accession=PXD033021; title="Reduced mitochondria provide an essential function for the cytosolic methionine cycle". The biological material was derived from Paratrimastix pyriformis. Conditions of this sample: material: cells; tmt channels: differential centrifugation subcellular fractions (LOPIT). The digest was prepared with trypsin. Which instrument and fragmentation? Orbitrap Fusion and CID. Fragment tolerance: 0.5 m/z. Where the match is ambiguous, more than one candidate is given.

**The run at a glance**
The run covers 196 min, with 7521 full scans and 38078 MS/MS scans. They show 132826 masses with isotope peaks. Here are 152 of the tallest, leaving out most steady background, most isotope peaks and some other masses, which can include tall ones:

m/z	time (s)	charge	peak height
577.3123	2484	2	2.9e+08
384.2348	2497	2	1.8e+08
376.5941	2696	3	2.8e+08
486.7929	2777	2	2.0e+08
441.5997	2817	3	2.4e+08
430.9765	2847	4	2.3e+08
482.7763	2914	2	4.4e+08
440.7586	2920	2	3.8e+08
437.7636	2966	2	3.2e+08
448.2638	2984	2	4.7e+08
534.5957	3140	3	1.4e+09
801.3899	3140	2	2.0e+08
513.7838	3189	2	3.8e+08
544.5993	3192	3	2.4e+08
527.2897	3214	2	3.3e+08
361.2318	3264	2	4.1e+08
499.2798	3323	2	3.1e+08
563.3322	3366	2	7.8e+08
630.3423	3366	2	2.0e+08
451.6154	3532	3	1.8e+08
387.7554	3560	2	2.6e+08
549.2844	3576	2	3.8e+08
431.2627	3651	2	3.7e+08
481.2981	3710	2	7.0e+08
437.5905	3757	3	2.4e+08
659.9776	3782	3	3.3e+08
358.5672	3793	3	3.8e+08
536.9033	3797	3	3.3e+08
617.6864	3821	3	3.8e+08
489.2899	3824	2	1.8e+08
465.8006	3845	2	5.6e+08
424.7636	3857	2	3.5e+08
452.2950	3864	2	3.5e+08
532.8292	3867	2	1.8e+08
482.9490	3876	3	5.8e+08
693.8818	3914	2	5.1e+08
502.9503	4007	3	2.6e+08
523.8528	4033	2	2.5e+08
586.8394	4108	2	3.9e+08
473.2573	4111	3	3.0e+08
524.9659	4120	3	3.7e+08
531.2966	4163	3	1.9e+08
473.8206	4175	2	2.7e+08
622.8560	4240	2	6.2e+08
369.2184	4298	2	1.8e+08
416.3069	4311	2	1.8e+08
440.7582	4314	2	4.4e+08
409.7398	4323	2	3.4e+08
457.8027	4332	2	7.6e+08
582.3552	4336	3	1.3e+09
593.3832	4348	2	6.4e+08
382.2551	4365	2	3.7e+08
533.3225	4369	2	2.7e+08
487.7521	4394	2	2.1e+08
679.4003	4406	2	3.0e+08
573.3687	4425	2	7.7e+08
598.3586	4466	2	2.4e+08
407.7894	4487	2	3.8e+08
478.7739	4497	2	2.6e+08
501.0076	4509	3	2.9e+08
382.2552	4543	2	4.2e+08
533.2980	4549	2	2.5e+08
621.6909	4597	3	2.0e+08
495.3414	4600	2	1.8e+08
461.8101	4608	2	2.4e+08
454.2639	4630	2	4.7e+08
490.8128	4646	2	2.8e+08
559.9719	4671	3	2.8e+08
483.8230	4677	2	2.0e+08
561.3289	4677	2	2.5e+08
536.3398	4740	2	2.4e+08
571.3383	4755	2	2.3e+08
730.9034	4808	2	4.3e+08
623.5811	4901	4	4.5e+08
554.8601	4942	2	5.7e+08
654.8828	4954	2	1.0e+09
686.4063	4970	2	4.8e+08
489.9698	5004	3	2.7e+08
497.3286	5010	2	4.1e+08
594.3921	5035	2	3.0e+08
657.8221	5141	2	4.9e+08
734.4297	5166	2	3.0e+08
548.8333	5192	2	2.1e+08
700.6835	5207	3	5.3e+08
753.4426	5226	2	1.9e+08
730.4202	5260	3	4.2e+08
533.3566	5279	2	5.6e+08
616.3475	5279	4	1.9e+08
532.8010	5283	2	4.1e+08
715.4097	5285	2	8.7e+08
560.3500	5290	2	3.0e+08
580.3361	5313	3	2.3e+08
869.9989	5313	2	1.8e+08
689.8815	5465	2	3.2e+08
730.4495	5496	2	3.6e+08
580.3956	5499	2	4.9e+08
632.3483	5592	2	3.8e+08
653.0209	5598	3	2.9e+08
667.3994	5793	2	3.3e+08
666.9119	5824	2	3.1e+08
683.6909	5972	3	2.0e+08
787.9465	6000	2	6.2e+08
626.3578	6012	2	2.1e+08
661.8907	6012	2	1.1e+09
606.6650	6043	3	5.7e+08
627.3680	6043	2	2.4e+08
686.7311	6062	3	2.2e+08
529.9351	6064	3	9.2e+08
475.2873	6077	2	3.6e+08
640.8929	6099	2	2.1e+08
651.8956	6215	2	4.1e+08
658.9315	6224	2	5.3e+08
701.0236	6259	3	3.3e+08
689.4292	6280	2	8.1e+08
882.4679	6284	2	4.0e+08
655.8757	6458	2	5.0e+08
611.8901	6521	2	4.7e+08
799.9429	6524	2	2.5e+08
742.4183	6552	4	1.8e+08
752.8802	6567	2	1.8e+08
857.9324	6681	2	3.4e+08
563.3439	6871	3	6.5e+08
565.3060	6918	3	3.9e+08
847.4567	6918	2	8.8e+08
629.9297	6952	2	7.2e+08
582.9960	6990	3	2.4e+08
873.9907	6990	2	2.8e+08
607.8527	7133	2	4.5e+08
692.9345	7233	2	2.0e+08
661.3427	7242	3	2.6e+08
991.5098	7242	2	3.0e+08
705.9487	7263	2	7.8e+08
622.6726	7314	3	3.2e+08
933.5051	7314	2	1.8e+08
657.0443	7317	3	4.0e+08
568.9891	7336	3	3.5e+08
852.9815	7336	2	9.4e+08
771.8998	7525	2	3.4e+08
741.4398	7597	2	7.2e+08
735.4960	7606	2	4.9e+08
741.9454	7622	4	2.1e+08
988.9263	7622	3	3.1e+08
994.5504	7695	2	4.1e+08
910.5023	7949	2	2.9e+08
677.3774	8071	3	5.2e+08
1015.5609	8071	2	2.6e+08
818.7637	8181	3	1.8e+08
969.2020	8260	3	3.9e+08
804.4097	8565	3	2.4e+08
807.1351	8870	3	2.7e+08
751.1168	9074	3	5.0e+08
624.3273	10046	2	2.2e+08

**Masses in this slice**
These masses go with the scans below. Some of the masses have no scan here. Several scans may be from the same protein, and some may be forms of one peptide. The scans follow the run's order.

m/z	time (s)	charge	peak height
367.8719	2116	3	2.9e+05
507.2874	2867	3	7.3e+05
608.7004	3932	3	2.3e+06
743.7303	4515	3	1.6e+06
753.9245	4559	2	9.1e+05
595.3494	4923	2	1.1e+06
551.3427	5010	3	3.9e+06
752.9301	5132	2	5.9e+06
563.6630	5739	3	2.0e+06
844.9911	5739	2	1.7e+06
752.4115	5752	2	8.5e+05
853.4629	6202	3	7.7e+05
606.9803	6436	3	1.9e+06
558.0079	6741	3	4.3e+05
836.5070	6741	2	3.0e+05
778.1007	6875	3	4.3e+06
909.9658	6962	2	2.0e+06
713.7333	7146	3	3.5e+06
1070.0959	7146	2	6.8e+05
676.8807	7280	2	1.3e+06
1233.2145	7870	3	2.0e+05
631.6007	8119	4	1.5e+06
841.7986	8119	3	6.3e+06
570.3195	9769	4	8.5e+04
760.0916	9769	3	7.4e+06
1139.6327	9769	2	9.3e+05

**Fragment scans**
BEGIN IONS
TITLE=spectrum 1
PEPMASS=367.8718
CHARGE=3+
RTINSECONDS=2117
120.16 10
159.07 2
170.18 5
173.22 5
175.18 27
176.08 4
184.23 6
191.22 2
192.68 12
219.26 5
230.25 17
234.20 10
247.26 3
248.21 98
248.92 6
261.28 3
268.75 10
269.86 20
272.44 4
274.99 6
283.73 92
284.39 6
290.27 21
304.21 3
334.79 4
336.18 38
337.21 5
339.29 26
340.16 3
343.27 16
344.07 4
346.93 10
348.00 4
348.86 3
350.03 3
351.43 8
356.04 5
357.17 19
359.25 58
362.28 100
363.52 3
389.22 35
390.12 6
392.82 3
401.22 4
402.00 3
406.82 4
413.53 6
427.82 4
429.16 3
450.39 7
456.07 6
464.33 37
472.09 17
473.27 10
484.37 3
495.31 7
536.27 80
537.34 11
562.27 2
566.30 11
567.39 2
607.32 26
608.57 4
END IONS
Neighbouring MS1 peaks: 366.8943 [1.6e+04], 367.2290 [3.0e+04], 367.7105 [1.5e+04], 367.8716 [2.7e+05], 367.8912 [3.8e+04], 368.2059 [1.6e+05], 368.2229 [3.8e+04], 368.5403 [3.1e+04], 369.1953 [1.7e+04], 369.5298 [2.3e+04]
Shortlist:
1. (+229.16)-HQAFVDR, probability 99%
Source protein: B box-type domain-containing protein (PAPYR_3762, A0ABQ8ULH0)
Labelled peaks:
  248.21 b2++
  283.73 b3++
  536.27 y4+
  464.33 b6++
  389.22 y3+
  175.18 y1+
  607.32 y5+
  339.29 a1+
  290.27 y2+
  357.17 b4++
  566.30 b3+
  537.34 y4+ isotope
  268.75 y4++
  120.16 immonium F
  495.31 b2+
  390.12 y3+ isotope
  304.21 y5++
  567.39 b3+ isotope

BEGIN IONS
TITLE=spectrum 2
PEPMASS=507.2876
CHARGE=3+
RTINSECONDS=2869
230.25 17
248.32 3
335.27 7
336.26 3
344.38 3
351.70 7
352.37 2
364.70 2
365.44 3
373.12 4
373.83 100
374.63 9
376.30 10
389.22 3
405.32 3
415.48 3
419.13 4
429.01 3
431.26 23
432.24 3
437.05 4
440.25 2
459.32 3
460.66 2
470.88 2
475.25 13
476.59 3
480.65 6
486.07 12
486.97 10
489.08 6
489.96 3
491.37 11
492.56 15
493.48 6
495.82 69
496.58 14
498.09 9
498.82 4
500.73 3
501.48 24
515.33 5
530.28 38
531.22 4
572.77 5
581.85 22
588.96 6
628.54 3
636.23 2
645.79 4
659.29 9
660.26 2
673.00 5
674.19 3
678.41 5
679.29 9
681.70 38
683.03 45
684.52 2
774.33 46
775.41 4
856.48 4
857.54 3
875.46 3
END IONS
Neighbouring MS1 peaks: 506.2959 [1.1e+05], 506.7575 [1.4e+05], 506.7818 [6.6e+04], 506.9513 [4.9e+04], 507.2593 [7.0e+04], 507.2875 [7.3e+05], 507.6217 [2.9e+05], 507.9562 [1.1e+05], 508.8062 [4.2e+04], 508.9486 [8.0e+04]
Shortlist:
1. (+229.16)-NADEDTIRK(+229.16), probability 95%
Source protein: DnaJ subfamily C member 7 (PAPYR_2266, A0ABQ8UT24)
Labelled peaks:
  373.83 y4++
  495.82 y6++
  774.33 b5+
  530.28 b3+
  501.48 parent-H2O+++
  431.26 y5++
  376.30 y1+
  659.29 b4+
  588.96 y8++
  531.22 b3+ isotope
  775.41 b5+ isotope
  875.46 b6+
  660.26 b4+ isotope

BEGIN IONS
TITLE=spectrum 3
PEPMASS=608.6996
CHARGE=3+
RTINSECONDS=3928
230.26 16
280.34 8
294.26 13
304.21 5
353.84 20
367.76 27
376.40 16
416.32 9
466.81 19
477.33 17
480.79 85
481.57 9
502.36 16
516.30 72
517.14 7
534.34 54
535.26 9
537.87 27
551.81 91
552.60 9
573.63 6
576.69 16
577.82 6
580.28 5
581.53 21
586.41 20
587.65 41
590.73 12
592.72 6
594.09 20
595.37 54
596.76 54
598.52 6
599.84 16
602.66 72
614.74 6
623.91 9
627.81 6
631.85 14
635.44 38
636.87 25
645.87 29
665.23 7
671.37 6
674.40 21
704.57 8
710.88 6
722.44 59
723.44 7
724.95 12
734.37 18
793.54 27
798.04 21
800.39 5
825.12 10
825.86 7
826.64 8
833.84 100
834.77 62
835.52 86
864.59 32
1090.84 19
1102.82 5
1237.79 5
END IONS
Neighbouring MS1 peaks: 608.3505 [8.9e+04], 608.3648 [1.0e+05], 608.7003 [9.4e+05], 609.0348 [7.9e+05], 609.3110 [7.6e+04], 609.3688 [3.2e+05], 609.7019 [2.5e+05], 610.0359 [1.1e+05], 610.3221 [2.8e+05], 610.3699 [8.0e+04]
Shortlist:
1. (+229.16)-K(+229.16)FPEAASTGTK(+229.16), probability 99%
Source protein: DnaJ subfamily C member 7 (PAPYR_2266, A0ABQ8UT24)
Labelled peaks:
  551.81 b6++
  480.79 b4++
  516.30 b5++
  602.66 parent-H2O+++
  722.44 y5+
  534.34 y3+
  595.37 b7++
  635.44 y4+
  864.59 y7+
  645.87 b8++
  367.76 b2++
  793.54 y6+
  674.40 b9++
  586.41 b7-H2O++
  477.33 y2+
  376.40 y1+
  294.26 b1++
  724.95 b10++
  416.32 b3++
  535.26 y3+ isotope
  723.44 y5+ isotope
  1237.79 y10+
  1102.82 b6+

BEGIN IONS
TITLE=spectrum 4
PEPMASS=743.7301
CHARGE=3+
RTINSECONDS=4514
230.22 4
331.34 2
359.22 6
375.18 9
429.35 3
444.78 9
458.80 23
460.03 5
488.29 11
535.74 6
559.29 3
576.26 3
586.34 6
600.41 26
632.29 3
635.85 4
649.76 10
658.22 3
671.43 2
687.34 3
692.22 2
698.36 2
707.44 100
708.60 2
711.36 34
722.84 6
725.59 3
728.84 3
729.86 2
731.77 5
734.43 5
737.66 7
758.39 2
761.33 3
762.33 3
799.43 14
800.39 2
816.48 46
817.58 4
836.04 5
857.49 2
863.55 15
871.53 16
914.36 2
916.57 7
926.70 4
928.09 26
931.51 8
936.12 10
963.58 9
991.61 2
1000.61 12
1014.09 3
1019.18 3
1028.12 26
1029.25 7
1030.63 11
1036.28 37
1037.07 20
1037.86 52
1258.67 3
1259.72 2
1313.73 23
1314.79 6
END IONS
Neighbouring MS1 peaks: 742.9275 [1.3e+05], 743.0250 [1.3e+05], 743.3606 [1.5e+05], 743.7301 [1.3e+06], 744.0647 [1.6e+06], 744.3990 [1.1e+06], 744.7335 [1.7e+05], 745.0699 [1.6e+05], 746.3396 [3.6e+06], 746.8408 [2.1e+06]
Shortlist:
1. (+229.16)-EEAK(+229.16)PGEVDALQEAER, probability 99%
Source protein: DnaJ subfamily C member 7 (PAPYR_2266, A0ABQ8UT24)
Labelled peaks:
  707.44 b9++
  816.48 y7+
  1028.12 b15++
  600.41 b7++ or y11-NH3++
  928.09 b13++
  1313.73 y12+
  458.80 b4++
  871.53 y14++
  863.55 b12++
  799.43 y7-NH3+ or b11++
  1030.63 y9+
  488.29 b2+
  936.12 y15++
  649.76 b8++
  375.18 y3+
  963.58 b14++
  931.51 y8+
  916.57 b4+
  1314.79 y12+ isotope
  359.22 b1+
  836.04 y13++
  817.58 y7+ isotope
  632.29 y5+
  559.29 b3+
  331.34 a1+

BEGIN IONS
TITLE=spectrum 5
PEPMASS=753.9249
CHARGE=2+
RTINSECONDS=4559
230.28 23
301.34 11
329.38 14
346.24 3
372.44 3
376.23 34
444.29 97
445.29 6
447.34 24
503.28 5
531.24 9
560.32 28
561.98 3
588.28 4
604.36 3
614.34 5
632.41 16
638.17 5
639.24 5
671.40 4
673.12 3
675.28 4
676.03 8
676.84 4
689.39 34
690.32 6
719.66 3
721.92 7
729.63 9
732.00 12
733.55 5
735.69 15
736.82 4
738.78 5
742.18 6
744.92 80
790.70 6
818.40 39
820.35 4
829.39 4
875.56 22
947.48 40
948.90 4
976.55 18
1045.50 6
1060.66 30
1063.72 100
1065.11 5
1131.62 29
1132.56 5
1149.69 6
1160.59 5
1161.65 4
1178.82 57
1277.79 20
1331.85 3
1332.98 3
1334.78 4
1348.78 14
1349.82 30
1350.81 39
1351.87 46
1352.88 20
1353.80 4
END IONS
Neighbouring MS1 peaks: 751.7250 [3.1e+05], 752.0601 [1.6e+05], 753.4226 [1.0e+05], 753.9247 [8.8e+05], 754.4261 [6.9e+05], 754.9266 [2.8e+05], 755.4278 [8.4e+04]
Shortlist:
1. (+229.16)-VDSTGEELAK(+229.16), probability 99%
Source protein: B box-type domain-containing protein (PAPYR_3762, A0ABQ8ULH0)
Labelled peaks:
  1063.72 y8+
  444.29 b2+
  744.92 parent-H2O++
  1178.82 y9+
  947.48 b7+
  818.40 b6+ or y5+
  376.23 y1+
  689.39 b5+ or y4+
  1060.66 b8+
  1131.62 b9+
  560.32 y3+
  447.34 y2+
  875.56 y6+
  976.55 y7+
  632.41 b4+
  329.38 b1+
  301.34 a1+
  531.24 b3+
  445.29 b2+ isotope
  614.34 b4-H2O+
  1132.56 b9+ isotope
  1160.59 y9-H2O+
  503.28 a3+
  604.36 a4+

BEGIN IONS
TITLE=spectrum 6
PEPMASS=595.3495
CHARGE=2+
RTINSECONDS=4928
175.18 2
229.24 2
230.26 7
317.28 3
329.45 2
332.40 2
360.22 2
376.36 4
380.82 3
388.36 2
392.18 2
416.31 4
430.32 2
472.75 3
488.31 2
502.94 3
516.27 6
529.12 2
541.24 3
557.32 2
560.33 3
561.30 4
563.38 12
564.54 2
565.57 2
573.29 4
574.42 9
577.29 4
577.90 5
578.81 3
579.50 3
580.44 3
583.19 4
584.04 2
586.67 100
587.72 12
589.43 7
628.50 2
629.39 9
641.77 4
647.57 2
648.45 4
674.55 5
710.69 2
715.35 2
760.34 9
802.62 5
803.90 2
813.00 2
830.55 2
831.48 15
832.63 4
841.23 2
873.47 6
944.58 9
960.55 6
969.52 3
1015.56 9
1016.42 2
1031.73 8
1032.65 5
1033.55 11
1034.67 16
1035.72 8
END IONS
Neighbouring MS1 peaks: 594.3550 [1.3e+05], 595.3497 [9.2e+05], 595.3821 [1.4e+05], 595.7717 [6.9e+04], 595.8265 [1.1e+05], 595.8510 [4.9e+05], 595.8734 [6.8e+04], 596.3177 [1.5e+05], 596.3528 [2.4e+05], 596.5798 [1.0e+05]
Shortlist:
1. (+229.16)-SAQLMAIAR, probability 99%
Source protein: Pachytene checkpoint protein 2 (PAPYR_6193, A0ABQ8UJG8)
Labelled peaks:
  586.67 parent-H2O++
  831.48 b6+
  629.39 b4+
  944.58 b7+
  760.34 b5+
  1015.56 b8+
  516.27 b3+
  873.47 y8+
  674.55 y6+
  832.63 b6+ isotope
  561.30 y5+
  317.28 b1+
  175.18 y1+
  488.31 a3+
  360.22 a2+
  1016.42 b8+ isotope

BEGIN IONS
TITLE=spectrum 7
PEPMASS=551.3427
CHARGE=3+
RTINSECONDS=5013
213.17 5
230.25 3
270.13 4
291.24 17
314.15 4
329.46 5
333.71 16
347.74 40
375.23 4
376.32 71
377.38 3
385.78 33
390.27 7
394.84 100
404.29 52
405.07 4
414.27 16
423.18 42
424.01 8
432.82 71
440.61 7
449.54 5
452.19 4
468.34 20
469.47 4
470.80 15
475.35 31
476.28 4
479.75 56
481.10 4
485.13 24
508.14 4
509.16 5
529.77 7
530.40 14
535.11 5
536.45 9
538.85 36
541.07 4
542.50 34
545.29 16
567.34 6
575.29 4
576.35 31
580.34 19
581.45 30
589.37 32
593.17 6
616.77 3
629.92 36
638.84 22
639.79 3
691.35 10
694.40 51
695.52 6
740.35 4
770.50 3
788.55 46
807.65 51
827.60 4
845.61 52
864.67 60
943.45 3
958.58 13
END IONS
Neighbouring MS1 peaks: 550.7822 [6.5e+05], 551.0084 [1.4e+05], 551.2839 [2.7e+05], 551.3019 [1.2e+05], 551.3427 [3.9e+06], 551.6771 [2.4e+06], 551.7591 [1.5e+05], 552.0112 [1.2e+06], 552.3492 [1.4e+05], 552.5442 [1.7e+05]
Shortlist:
1. (+229.16)-THIILGPDTVK(+229.16), probability 99%
Source protein: DnaJ subfamily C member 7 (PAPYR_2266, A0ABQ8UT24)
Labelled peaks:
  394.84 y5++
  376.32 y1+
  432.82 b6++
  864.67 b6+
  479.75 y7++
  404.29 b5++
  845.61 y6+
  694.40 b4+
  807.65 b5+
  788.55 y5+
  423.18 y6++
  347.74 b4++
  538.85 b8++
  589.37 b9++
  475.35 y2+
  576.35 y3+
  581.45 b3+
  638.84 b10++
  468.34 b2+
  580.34 b9-H2O++
  291.24 b3++
  414.27 y6-H2O++
  470.80 y7-H2O++
  958.58 y7+
  691.35 y4+
  536.45 y8++
  695.52 b4+ isotope
  593.17 y9++
  476.28 y2+ isotope
  469.47 b2+ isotope
  377.38 y1+ isotope

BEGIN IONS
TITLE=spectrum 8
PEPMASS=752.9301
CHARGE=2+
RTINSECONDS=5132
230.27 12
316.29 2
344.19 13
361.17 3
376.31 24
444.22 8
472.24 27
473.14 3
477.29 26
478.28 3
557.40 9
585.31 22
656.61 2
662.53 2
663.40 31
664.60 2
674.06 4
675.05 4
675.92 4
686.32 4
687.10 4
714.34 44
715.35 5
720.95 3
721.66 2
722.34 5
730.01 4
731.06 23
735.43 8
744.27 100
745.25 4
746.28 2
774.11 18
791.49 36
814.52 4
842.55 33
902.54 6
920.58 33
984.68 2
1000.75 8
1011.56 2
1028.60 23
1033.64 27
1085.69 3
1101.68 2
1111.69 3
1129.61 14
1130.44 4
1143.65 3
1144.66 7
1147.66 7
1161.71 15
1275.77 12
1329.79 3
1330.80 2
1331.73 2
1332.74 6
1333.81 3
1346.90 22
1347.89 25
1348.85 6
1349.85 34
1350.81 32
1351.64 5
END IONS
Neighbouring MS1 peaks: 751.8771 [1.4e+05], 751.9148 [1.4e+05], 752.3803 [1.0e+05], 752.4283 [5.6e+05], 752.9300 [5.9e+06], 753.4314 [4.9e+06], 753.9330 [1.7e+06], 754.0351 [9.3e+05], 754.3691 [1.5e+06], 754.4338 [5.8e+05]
Shortlist:
1. (+229.16)-NQLEQWTK(+229.16), probability 99%
Source protein: Nuclear RNA export factor (PAPYR_4148, A0ABQ8UQD8)
Labelled peaks:
  744.27 parent-H2O++
  714.34 b4+
  791.49 y4+
  842.55 b5+
  920.58 y5+
  663.40 y3+
  1033.64 y6+
  472.24 b2+
  477.29 y2+
  376.31 y1+
  1028.60 b6+
  585.31 b3+
  1161.71 y7+
  1129.61 b7+
  344.19 b1+
  557.40 a3+
  444.22 a2+
  1144.66 y7-NH3+
  902.54 y5-H2O+
  715.35 b4+ isotope
  814.52 a5+
  1130.44 b7+ isotope
  1111.69 b7-H2O+
  478.28 y2+ isotope
  1143.65 y7-H2O+
  473.14 b2+ isotope
  1101.68 a7+
  1011.56 b6-NH3+
  316.29 a1+
  664.60 y3+ isotope

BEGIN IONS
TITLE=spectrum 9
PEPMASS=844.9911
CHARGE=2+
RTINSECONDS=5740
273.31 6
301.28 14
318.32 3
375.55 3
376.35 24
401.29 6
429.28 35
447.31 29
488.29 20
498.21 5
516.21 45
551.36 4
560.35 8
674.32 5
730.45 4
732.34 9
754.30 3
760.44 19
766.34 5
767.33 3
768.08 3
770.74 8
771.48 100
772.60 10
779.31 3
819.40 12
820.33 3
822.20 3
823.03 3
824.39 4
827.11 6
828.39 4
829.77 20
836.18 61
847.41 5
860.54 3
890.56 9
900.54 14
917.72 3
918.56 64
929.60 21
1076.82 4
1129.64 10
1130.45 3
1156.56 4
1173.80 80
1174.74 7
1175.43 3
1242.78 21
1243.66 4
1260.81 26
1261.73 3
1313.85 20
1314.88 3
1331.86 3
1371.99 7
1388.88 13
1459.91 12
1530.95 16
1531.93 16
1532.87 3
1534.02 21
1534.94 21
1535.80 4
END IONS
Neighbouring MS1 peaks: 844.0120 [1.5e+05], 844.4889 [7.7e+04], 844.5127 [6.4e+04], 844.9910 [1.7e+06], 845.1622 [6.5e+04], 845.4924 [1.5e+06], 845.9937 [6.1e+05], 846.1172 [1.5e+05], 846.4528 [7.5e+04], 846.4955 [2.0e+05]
Shortlist:
1. (+229.16)-AQSPFSAPNIAK(+229.16), probability 99%
Source protein: Nuclear RNA export factor (PAPYR_4148, A0ABQ8UQD8)
Labelled peaks:
  771.48 y5+
  1173.80 y9+
  918.56 b7+
  836.18 parent-H2O++
  516.21 b3+
  429.28 b2+
  447.31 y2+
  1260.81 y10+
  376.35 y1+
  1242.78 b10+
  929.60 y7+
  1313.85 b11+
  488.29 a3+
  760.44 b5+
  301.28 b1+
  900.54 b7-H2O+
  1388.88 y11+
  1129.64 b9+
  772.60 y5+ isotope
  890.56 a7+
  560.35 y3+
  1174.74 y9+ isotope
  401.29 a2+
  273.31 a1+
  498.21 b3-H2O+
  847.41 b6+
  1076.82 y8+
  1261.73 y10+ isotope
  1314.88 b11+ isotope
  1130.45 b9+ isotope

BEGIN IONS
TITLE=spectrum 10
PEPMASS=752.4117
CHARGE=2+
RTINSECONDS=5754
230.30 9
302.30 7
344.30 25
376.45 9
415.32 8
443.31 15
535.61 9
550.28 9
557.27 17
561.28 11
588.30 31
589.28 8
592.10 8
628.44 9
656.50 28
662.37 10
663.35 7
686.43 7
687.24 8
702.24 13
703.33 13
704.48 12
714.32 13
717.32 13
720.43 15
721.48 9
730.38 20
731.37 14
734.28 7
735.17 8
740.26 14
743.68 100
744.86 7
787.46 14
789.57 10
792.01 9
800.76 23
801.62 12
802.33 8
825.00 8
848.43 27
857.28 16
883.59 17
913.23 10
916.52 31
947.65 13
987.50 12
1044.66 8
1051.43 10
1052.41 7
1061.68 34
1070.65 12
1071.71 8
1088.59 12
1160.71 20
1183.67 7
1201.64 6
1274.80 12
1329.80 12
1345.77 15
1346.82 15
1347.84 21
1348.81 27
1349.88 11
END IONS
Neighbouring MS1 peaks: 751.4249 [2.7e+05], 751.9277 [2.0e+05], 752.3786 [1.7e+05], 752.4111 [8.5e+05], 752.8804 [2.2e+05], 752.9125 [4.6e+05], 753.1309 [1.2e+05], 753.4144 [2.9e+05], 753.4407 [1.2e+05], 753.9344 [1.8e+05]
Shortlist:
1. (+229.16)-NVNVMEATLGAR, probability 99%
Source protein: B box-type domain-containing protein (PAPYR_3762, A0ABQ8ULH0)
Labelled peaks:
  743.68 parent-H2O++
  1061.68 y10+
  916.52 b6+
  588.30 y6+
  656.50 b4+
  848.43 y8+
  344.30 b1+
  1160.71 y11+
  557.27 b3+
  443.31 b2+
  787.46 b5+
  717.32 y7+
  947.65 y9+
  987.50 b7+
  1329.80 b11+
  1088.59 b8+
  1070.65 b8-H2O+
  628.44 a4+
  589.28 y6+ isotope
  415.32 a2+
  1071.71 b8-H2O+ isotope
  1183.67 b9-H2O+
  1201.64 b9+

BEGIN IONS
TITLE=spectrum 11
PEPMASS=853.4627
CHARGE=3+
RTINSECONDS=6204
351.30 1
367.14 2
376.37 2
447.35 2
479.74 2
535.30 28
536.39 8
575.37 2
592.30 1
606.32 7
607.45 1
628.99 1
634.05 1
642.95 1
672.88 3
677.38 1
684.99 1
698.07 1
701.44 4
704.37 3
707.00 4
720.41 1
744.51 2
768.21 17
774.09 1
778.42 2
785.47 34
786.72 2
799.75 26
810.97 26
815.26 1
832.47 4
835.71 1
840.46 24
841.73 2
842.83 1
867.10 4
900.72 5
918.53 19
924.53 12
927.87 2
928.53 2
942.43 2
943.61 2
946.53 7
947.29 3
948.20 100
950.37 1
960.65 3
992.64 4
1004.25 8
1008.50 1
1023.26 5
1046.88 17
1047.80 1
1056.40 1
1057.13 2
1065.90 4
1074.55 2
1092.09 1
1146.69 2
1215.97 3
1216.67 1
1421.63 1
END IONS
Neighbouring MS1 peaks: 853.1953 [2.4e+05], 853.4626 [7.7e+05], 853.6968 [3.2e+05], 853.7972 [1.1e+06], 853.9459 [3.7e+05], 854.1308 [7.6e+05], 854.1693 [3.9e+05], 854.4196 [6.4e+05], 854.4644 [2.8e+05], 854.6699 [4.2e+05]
Shortlist:
1. (+229.16)-RAEDALGQLTQWQQEQAK(+229.16), probability 99%
Source protein: Uncharacterized protein (PAPYR_306, A0ABQ8UX58)
Labelled peaks:
  799.75 b12++ or y11-H2O++
  924.53 b7-H2O+
  707.00 b11++
  992.64 b15++
  701.44 b4+
  832.47 y5+
  704.37 y4+
  960.65 y6+
  575.37 y3+
  1146.69 y7+
  927.87 b14++

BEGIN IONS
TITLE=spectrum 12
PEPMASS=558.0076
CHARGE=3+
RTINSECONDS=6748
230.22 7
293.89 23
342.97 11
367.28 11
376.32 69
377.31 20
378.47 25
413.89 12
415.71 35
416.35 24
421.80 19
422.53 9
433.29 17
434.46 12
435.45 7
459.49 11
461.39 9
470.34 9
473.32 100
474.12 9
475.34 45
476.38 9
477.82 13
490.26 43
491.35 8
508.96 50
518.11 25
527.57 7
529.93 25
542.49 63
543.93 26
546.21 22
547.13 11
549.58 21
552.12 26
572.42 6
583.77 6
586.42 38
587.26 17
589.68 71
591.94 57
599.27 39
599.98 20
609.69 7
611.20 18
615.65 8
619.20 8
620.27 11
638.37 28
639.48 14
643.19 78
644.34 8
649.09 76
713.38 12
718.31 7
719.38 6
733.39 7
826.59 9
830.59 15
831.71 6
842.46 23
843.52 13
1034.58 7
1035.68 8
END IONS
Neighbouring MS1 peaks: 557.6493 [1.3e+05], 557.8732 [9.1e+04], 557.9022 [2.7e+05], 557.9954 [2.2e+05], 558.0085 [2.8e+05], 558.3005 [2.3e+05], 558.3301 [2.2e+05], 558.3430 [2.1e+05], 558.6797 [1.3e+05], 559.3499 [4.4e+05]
Shortlist:
1. (+229.16)-LIQELQEVNK(+229.16), probability 95%
Source protein: Cohesin complex subunit psm1 (PAPYR_10275, A0ABQ8UC22)
Labelled peaks:
  649.09 b9++
  589.68 y3+
  376.32 y1+
  542.49 b7++
  591.94 b8++
  490.26 y2+
  552.12 parent-H2O+++
  377.31 y1+ isotope
  477.82 b6++
  413.89 b5++
  713.38 b4+
  826.59 b5+
  491.35 y2+ isotope
  718.31 y4+
  572.42 y3-NH3+

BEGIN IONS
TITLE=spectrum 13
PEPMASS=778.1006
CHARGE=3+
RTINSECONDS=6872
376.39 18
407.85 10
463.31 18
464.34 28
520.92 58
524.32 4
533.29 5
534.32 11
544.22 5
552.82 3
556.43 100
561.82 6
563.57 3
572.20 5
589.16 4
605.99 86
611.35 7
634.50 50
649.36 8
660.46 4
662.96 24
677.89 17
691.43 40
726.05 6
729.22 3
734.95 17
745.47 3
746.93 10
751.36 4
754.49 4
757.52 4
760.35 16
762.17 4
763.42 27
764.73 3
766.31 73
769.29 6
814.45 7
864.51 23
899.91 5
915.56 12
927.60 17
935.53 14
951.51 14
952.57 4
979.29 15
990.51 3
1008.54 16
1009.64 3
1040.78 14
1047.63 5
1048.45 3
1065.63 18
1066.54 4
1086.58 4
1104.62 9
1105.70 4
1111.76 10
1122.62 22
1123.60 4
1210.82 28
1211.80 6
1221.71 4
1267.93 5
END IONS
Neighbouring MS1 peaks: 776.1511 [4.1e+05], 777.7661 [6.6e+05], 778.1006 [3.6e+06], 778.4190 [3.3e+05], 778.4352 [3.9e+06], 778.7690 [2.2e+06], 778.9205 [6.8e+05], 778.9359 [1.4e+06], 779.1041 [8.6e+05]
Shortlist:
1. (+229.16)-SQGIQAILAVGGGSTNDASK(+229.16), probability 85%
2. (+229.16)-TQGIQAVLAVGGGSTNDASK(+229.16), probability 15%
More than one sequence is compatible with the scan.
Source protein: DnaJ subfamily C member 7 (PAPYR_2266, A0ABQ8UT24)
Labelled peaks, taking the likeliest candidate:
  556.43 b9++
  605.99 b10++
  520.92 b8++
  634.50 b11++
  691.43 b13++
  1210.82 b10+
  464.34 b7++
  763.42 y5+
  662.96 b12++
  864.51 y6+
  1122.62 y10+
  463.31 y2+
  376.39 y1+
  1065.63 y9+
  927.60 b7+
  734.95 b14++
  1008.54 y8+
  760.35 y14++
  979.29 b19++
  951.51 y7+
  935.53 b18++ or y18-H2O++
  1040.78 b8+
  534.32 y3+
  1111.76 b9+
  407.85 b6++
  1104.62 y10-H2O+
  649.36 y4+
  611.35 y11++
  814.45 b6+
  1211.80 b10+ isotope
  561.82 y10++
  726.05 b14-H2O++
  533.29 y9++
  1267.93 b11+
  1047.63 y9-H2O+
  1123.60 y10+ isotope
  1221.71 y11+
  952.57 y7+ isotope
  1066.54 y9+ isotope
  1105.70 y10-H2O+ isotope
  990.51 y8-H2O+
  1048.45 y9-H2O+ isotope
  1009.64 y8+ isotope
  552.82 y10-H2O++
  745.47 y5-H2O+

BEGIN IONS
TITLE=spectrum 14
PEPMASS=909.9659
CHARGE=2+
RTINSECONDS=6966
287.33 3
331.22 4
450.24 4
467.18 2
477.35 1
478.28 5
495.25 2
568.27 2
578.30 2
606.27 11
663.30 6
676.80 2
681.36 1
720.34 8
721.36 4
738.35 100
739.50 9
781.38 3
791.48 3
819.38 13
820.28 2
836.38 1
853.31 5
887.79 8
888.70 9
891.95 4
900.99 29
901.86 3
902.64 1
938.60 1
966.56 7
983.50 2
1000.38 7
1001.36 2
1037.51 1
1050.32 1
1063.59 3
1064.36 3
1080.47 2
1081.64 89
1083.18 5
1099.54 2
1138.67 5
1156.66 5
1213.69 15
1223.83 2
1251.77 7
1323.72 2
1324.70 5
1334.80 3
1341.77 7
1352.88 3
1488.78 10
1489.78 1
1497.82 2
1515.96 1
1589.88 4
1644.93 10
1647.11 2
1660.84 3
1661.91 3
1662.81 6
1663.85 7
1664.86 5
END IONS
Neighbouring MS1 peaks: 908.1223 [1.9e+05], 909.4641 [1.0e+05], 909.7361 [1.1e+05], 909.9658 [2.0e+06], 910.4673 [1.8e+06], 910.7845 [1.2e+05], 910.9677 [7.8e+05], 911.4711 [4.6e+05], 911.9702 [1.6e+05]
Shortlist:
1. (+229.16)-TFQGGVFDGLTYER, probability 99%
Source protein: NEDD8-conjugating enzyme UBC12 (PAPYR_7499, A0ABQ8UCW9)
Labelled peaks:
  738.35 y6+
  1081.64 b8+
  900.99 parent-H2O++
  1213.69 y11+
  819.38 b6+
  606.27 b3+
  1488.78 y13+
  1644.93 b13+
  739.50 y6+ isotope
  1000.38 y8+
  966.56 b7+
  1251.77 b10+
  1341.77 y12+
  478.28 b2+
  1156.66 y10+
  853.31 y7+
  331.22 b1+
  1352.88 b11+
  791.48 a6+
  1334.80 b11-H2O+
  1063.59 b8-H2O+
  568.27 y4+
  578.30 a3+
  1099.54 y9+
  983.50 y8-NH3+
  467.18 y3+
  1497.82 b12-H2O+
  820.28 b6+ isotope
  1323.72 y12-H2O+
  1001.36 y8+ isotope
  1489.78 y13+ isotope
  681.36 y5+

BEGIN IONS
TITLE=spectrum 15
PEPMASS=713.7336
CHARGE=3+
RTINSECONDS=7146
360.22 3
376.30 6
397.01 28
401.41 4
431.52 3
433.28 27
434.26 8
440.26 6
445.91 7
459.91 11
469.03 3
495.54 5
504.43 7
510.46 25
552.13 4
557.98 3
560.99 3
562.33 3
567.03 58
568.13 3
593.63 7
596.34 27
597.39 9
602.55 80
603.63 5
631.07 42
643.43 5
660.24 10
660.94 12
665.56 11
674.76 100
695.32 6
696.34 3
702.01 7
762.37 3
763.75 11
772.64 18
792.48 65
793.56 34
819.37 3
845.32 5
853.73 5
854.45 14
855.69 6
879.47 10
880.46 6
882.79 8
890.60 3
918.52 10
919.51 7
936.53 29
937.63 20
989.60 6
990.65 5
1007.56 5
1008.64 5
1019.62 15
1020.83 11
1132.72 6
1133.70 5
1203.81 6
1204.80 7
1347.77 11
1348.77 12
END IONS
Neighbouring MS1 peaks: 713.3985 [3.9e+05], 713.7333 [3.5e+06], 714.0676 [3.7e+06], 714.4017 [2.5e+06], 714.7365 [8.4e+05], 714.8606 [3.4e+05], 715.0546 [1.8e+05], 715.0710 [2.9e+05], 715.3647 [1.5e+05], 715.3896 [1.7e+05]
Shortlist:
1. (+229.16)-FANLSGAEIAGSPVYGK(+229.16), probability 99%
Source protein: Glycosyl hydrolase family 13 catalytic domain-containing protein (PAPYR_4232, A0ABQ8UQ42)
Labelled peaks:
  674.76 b12++
  602.55 b10++
  792.48 y5+
  567.03 b9++
  631.07 b11++
  793.56 y5+ isotope
  936.53 y7+
  397.01 y5++
  596.34 y3+
  433.28 y2+
  510.46 b8++
  937.63 y7+ isotope
  772.64 b14++
  1019.62 b8+
  854.45 b15++
  660.94 y11++
  665.56 b12-H2O++
  1347.77 b12+
  879.47 y6+
  918.52 y7-H2O+
  597.39 y3+ isotope
  434.26 y2+ isotope
  504.43 y8++
  376.30 y1+
  695.32 y4+
  440.26 y6++
  1132.72 b9+
  989.60 y8-H2O+
  880.46 y6+ isotope
  1007.56 y8+
  1133.70 b9+ isotope
  696.34 y4+ isotope
  560.99 y9++
  562.33 b3+
  762.37 b5+
  890.60 b7+
  819.37 b6+

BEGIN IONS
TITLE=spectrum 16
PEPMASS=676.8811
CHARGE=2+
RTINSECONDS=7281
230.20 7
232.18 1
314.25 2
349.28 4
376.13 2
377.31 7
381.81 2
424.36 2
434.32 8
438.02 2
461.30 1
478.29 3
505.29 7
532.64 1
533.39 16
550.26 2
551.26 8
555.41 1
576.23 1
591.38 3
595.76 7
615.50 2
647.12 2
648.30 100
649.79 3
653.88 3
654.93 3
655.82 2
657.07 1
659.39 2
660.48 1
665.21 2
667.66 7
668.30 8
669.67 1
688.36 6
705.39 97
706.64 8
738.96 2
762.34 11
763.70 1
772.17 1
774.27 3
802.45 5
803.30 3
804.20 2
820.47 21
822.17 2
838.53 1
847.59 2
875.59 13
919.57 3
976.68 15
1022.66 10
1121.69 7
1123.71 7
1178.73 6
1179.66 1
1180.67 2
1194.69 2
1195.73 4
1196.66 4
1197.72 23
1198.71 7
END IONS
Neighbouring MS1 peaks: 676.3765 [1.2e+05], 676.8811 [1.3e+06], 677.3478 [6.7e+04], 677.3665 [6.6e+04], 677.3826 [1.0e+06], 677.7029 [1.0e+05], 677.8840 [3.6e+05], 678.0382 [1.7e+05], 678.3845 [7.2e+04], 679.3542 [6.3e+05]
Shortlist:
1. (+229.16)-FGVN(+0.98)NIFVGR, probability 98%
Source protein: Proteasome subunit beta type-3 (PAPYR_2244, A0ABQ8UPX2)
Labelled peaks:
  648.30 b4+
  705.39 y6+
  820.47 y7+
  533.39 b3+
  976.68 y9+
  875.59 b6+
  762.34 b5+
  1022.66 b7+
  434.32 b2+
  377.31 b1+
  1121.69 b8+
  688.36 y6-NH3+
  1178.73 b9+
  802.45 y7-H2O+
  349.28 a1+
  478.29 y4+
  803.30 y7-H2O+ isotope
  919.57 y8+
  591.38 y5+
  1179.66 b9+ isotope
  232.18 y2+

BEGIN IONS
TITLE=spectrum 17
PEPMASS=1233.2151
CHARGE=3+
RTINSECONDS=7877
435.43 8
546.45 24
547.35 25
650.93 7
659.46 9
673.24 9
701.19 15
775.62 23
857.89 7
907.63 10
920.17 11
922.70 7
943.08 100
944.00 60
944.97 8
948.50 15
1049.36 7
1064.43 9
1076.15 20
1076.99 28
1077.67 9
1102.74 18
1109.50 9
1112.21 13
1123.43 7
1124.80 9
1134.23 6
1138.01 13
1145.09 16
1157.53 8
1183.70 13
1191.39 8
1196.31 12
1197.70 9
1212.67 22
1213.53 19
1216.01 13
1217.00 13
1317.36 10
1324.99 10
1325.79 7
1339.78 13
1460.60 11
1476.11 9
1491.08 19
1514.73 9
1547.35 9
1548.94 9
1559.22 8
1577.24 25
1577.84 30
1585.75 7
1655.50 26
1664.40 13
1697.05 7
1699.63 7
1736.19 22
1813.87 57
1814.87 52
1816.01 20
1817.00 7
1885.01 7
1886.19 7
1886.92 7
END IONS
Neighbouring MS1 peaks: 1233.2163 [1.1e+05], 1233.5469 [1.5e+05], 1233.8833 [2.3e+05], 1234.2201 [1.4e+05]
Shortlist:
1. (+229.16)-AMDGDRTDLITMYGDPC(+57.02)C(+57.02)FSLTC(+57.02)DTNSVPR, probability 90%
Source protein: Nuclear RNA export factor (PAPYR_4148, A0ABQ8UQD8)
Labelled peaks:
  943.08 b15++
  1813.87 y15+
  1814.87 y15+ isotope
  1655.50 b27-H2O++
  547.35 b3+
  546.45 b8++
  775.62 b12++
  948.50 y8+
  1216.01 b19-H2O++
  1664.40 b27++
  907.63 y15++
  1324.99 b21++
  673.24 y6+
  659.46 b10++
  1191.39 y20++
  1885.01 b15+
  1886.19 b15+ isotope
  1049.36 y9+

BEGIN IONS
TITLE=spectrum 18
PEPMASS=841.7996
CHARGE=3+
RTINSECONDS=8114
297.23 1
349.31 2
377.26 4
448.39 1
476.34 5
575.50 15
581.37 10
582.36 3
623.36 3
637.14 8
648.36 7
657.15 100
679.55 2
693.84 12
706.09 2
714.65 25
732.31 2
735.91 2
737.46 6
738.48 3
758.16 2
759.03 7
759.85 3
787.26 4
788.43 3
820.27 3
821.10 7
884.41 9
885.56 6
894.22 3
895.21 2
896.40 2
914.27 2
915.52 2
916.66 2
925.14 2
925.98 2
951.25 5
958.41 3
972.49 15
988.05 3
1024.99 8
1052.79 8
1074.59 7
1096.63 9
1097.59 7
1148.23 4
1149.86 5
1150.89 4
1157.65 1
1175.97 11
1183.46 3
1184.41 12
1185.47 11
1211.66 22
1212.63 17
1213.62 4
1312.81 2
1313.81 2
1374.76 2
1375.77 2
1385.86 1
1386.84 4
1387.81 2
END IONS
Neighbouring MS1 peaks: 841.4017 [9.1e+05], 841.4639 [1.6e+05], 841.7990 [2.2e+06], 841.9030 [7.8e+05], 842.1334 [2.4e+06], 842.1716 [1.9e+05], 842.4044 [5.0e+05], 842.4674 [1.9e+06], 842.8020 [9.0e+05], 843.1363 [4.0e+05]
Shortlist:
1. (+229.16)-FVFNFPDDYPNK(+229.16)PPVLR, probability 99%
Source protein: NEDD8-conjugating enzyme UBC12 (PAPYR_7499, A0ABQ8UCW9)
Labelled peaks:
  657.15 y9++
  714.65 y10++
  1211.66 b8+
  1212.63 b8+ isotope
  575.50 y8++
  972.49 b12++
  581.37 y5+
  884.41 b5+
  1096.63 b7+
  1024.99 y15++
  1052.79 y7+
  1097.59 b7+ isotope
  737.46 b4+
  885.56 b5+ isotope
  1149.86 y8+
  476.34 b2+
  951.25 y14++
  1150.89 y8+ isotope
  377.26 b1+
  623.36 b3+
  894.22 y13++
  738.48 b4+ isotope
  582.36 y5+ isotope
  1374.76 b9+
  1375.77 b9+ isotope
  1312.81 y9+

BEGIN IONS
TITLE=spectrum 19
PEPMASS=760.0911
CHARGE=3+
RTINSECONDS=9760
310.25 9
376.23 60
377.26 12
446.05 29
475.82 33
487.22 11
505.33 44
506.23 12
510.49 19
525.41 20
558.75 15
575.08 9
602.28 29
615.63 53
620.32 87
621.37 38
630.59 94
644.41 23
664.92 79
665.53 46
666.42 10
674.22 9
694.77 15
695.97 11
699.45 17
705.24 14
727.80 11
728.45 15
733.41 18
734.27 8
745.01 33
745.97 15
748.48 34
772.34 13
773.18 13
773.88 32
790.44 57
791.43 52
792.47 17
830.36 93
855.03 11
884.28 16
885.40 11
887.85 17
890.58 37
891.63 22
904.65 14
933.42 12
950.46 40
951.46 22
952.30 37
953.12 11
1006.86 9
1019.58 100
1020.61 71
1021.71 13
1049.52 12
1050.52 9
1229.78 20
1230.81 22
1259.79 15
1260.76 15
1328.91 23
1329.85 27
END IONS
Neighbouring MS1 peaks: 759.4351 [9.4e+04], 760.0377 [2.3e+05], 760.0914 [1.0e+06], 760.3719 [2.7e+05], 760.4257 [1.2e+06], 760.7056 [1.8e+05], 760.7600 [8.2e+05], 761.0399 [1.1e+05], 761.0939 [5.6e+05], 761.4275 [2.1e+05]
Shortlist:
1. (+229.16)-FGPLFVEPIVC(+57.02)GLDEK(+229.16), probability 99%
Source protein: Proteasome subunit beta type-3 (PAPYR_2244, A0ABQ8UPX2)
Labelled peaks:
  1019.58 b7+
  630.59 y9++
  830.36 b13++
  620.32 y3+
  664.92 b10++
  1020.61 b7+ isotope
  376.23 y1+
  790.44 y5+
  615.63 b9++
  505.33 y2+
  950.46 y6+
  621.37 y3+ isotope
  890.58 b6+
  952.30 b15++
  475.82 y6++
  745.01 b11++
  773.88 b12++
  1328.91 b10+
  644.41 b4+
  891.63 b6+ isotope
  525.41 y7++
  1229.78 b9+
  733.41 y4+
  558.75 b8++
  694.77 y10++
  1259.79 y9+
  1260.76 y9+ isotope
  933.42 y6-NH3+
  506.23 y2+ isotope
  1049.52 y7+
  1050.52 y7+ isotope
  734.27 y4+ isotope

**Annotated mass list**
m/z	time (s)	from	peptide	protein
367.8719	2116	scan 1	(+229.16)-HQAFVDR	B box-type domain-containing protein (A0ABQ8ULH0)
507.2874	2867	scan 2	(+229.16)-NADEDTIRK(+229.16)	DnaJ subfamily C member 7 (A0ABQ8UT24)
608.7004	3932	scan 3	(+229.16)-K(+229.16)FPEAASTGTK(+229.16)	DnaJ subfamily C member 7 (A0ABQ8UT24)
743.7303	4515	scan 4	(+229.16)-EEAK(+229.16)PGEVDALQEAER	DnaJ subfamily C member 7 (A0ABQ8UT24)
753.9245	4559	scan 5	(+229.16)-VDSTGEELAK(+229.16)	B box-type domain-containing protein (A0ABQ8ULH0)
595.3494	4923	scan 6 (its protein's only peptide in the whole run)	(+229.16)-SAQLMAIAR	Pachytene checkpoint protein 2 (A0ABQ8UJG8) (rests on one peptide)
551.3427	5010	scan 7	(+229.16)-THIILGPDTVK(+229.16)	DnaJ subfamily C member 7 (A0ABQ8UT24)
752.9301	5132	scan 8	(+229.16)-NQLEQWTK(+229.16)	Nuclear RNA export factor (A0ABQ8UQD8)
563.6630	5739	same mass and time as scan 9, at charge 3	(+229.16)-AQSPFSAPNIAK(+229.16)	Nuclear RNA export factor (A0ABQ8UQD8)
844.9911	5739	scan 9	(+229.16)-AQSPFSAPNIAK(+229.16)	Nuclear RNA export factor (A0ABQ8UQD8)
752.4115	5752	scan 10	(+229.16)-NVNVMEATLGAR	B box-type domain-containing protein (A0ABQ8ULH0)
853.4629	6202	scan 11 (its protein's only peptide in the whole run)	(+229.16)-RAEDALGQLTQWQQEQAK(+229.16)	Uncharacterized protein (A0ABQ8UX58) (rests on one peptide)
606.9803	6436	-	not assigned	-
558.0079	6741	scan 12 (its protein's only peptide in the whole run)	(+229.16)-LIQELQEVNK(+229.16)	Cohesin complex subunit psm1 (A0ABQ8UC22) (rests on one peptide)
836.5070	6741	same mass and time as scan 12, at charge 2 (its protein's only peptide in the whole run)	(+229.16)-LIQELQEVNK(+229.16)	Cohesin complex subunit psm1 (A0ABQ8UC22) (rests on one peptide)
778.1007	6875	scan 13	(+229.16)-SQGIQAILAVGGGSTNDASK(+229.16)	DnaJ subfamily C member 7 (A0ABQ8UT24)
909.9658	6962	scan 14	(+229.16)-TFQGGVFDGLTYER	NEDD8-conjugating enzyme UBC12 (A0ABQ8UCW9)
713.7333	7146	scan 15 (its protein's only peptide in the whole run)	(+229.16)-FANLSGAEIAGSPVYGK(+229.16)	Glycosyl hydrolase family 13 catalytic domain-containing protein (A0ABQ8UQ42) (rests on one peptide)
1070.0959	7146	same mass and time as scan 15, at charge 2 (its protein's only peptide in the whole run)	(+229.16)-FANLSGAEIAGSPVYGK(+229.16)	Glycosyl hydrolase family 13 catalytic domain-containing protein (A0ABQ8UQ42) (rests on one peptide)
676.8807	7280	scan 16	(+229.16)-FGVN(+0.98)NIFVGR	Proteasome subunit beta type-3 (A0ABQ8UPX2)
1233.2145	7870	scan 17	(+229.16)-AMDGDRTDLITMYGDPC(+57.02)C(+57.02)FSLTC(+57.02)DTNSVPR	Nuclear RNA export factor (A0ABQ8UQD8)
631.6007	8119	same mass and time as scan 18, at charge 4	(+229.16)-FVFNFPDDYPNK(+229.16)PPVLR	NEDD8-conjugating enzyme UBC12 (A0ABQ8UCW9)
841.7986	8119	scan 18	(+229.16)-FVFNFPDDYPNK(+229.16)PPVLR	NEDD8-conjugating enzyme UBC12 (A0ABQ8UCW9)
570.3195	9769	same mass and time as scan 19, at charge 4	(+229.16)-FGPLFVEPIVC(+57.02)GLDEK(+229.16)	Proteasome subunit beta type-3 (A0ABQ8UPX2)
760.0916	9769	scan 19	(+229.16)-FGPLFVEPIVC(+57.02)GLDEK(+229.16)	Proteasome subunit beta type-3 (A0ABQ8UPX2)
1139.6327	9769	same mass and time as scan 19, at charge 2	(+229.16)-FGPLFVEPIVC(+57.02)GLDEK(+229.16)	Proteasome subunit beta type-3 (A0ABQ8UPX2)

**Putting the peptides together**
- Scans 1, 5 and 10: 3 peptides of B box-type domain-containing protein (PAPYR_3762, A0ABQ8ULH0). These scans cover residues 131-142, 166-175 and 640-646 of its 1145 residues.
- Scans 2, 3, 4, 7 and 13: 5 peptides of DnaJ subfamily C member 7 (PAPYR_2266, A0ABQ8UT24). These scans cover residues 6-21, 197-207, 398-406, 1335-1345 and 1412-1431 of its 1709 residues.
- Scans 8, 9 and 17: 3 peptides of Nuclear RNA export factor (PAPYR_4148, A0ABQ8UQD8). These scans cover residues 412-423 and 561-598 of its 838 residues.
- Scans 14 and 18: 2 peptides of NEDD8-conjugating enzyme UBC12 (PAPYR_7499, A0ABQ8UCW9). These scans cover residues 81-97 and 171-184 of its 190 residues.
- Scans 16 and 19: 2 peptides of Proteasome subunit beta type-3 (PAPYR_2244, A0ABQ8UPX2). These scans cover residues 29-38 and 100-115 of its 204 residues.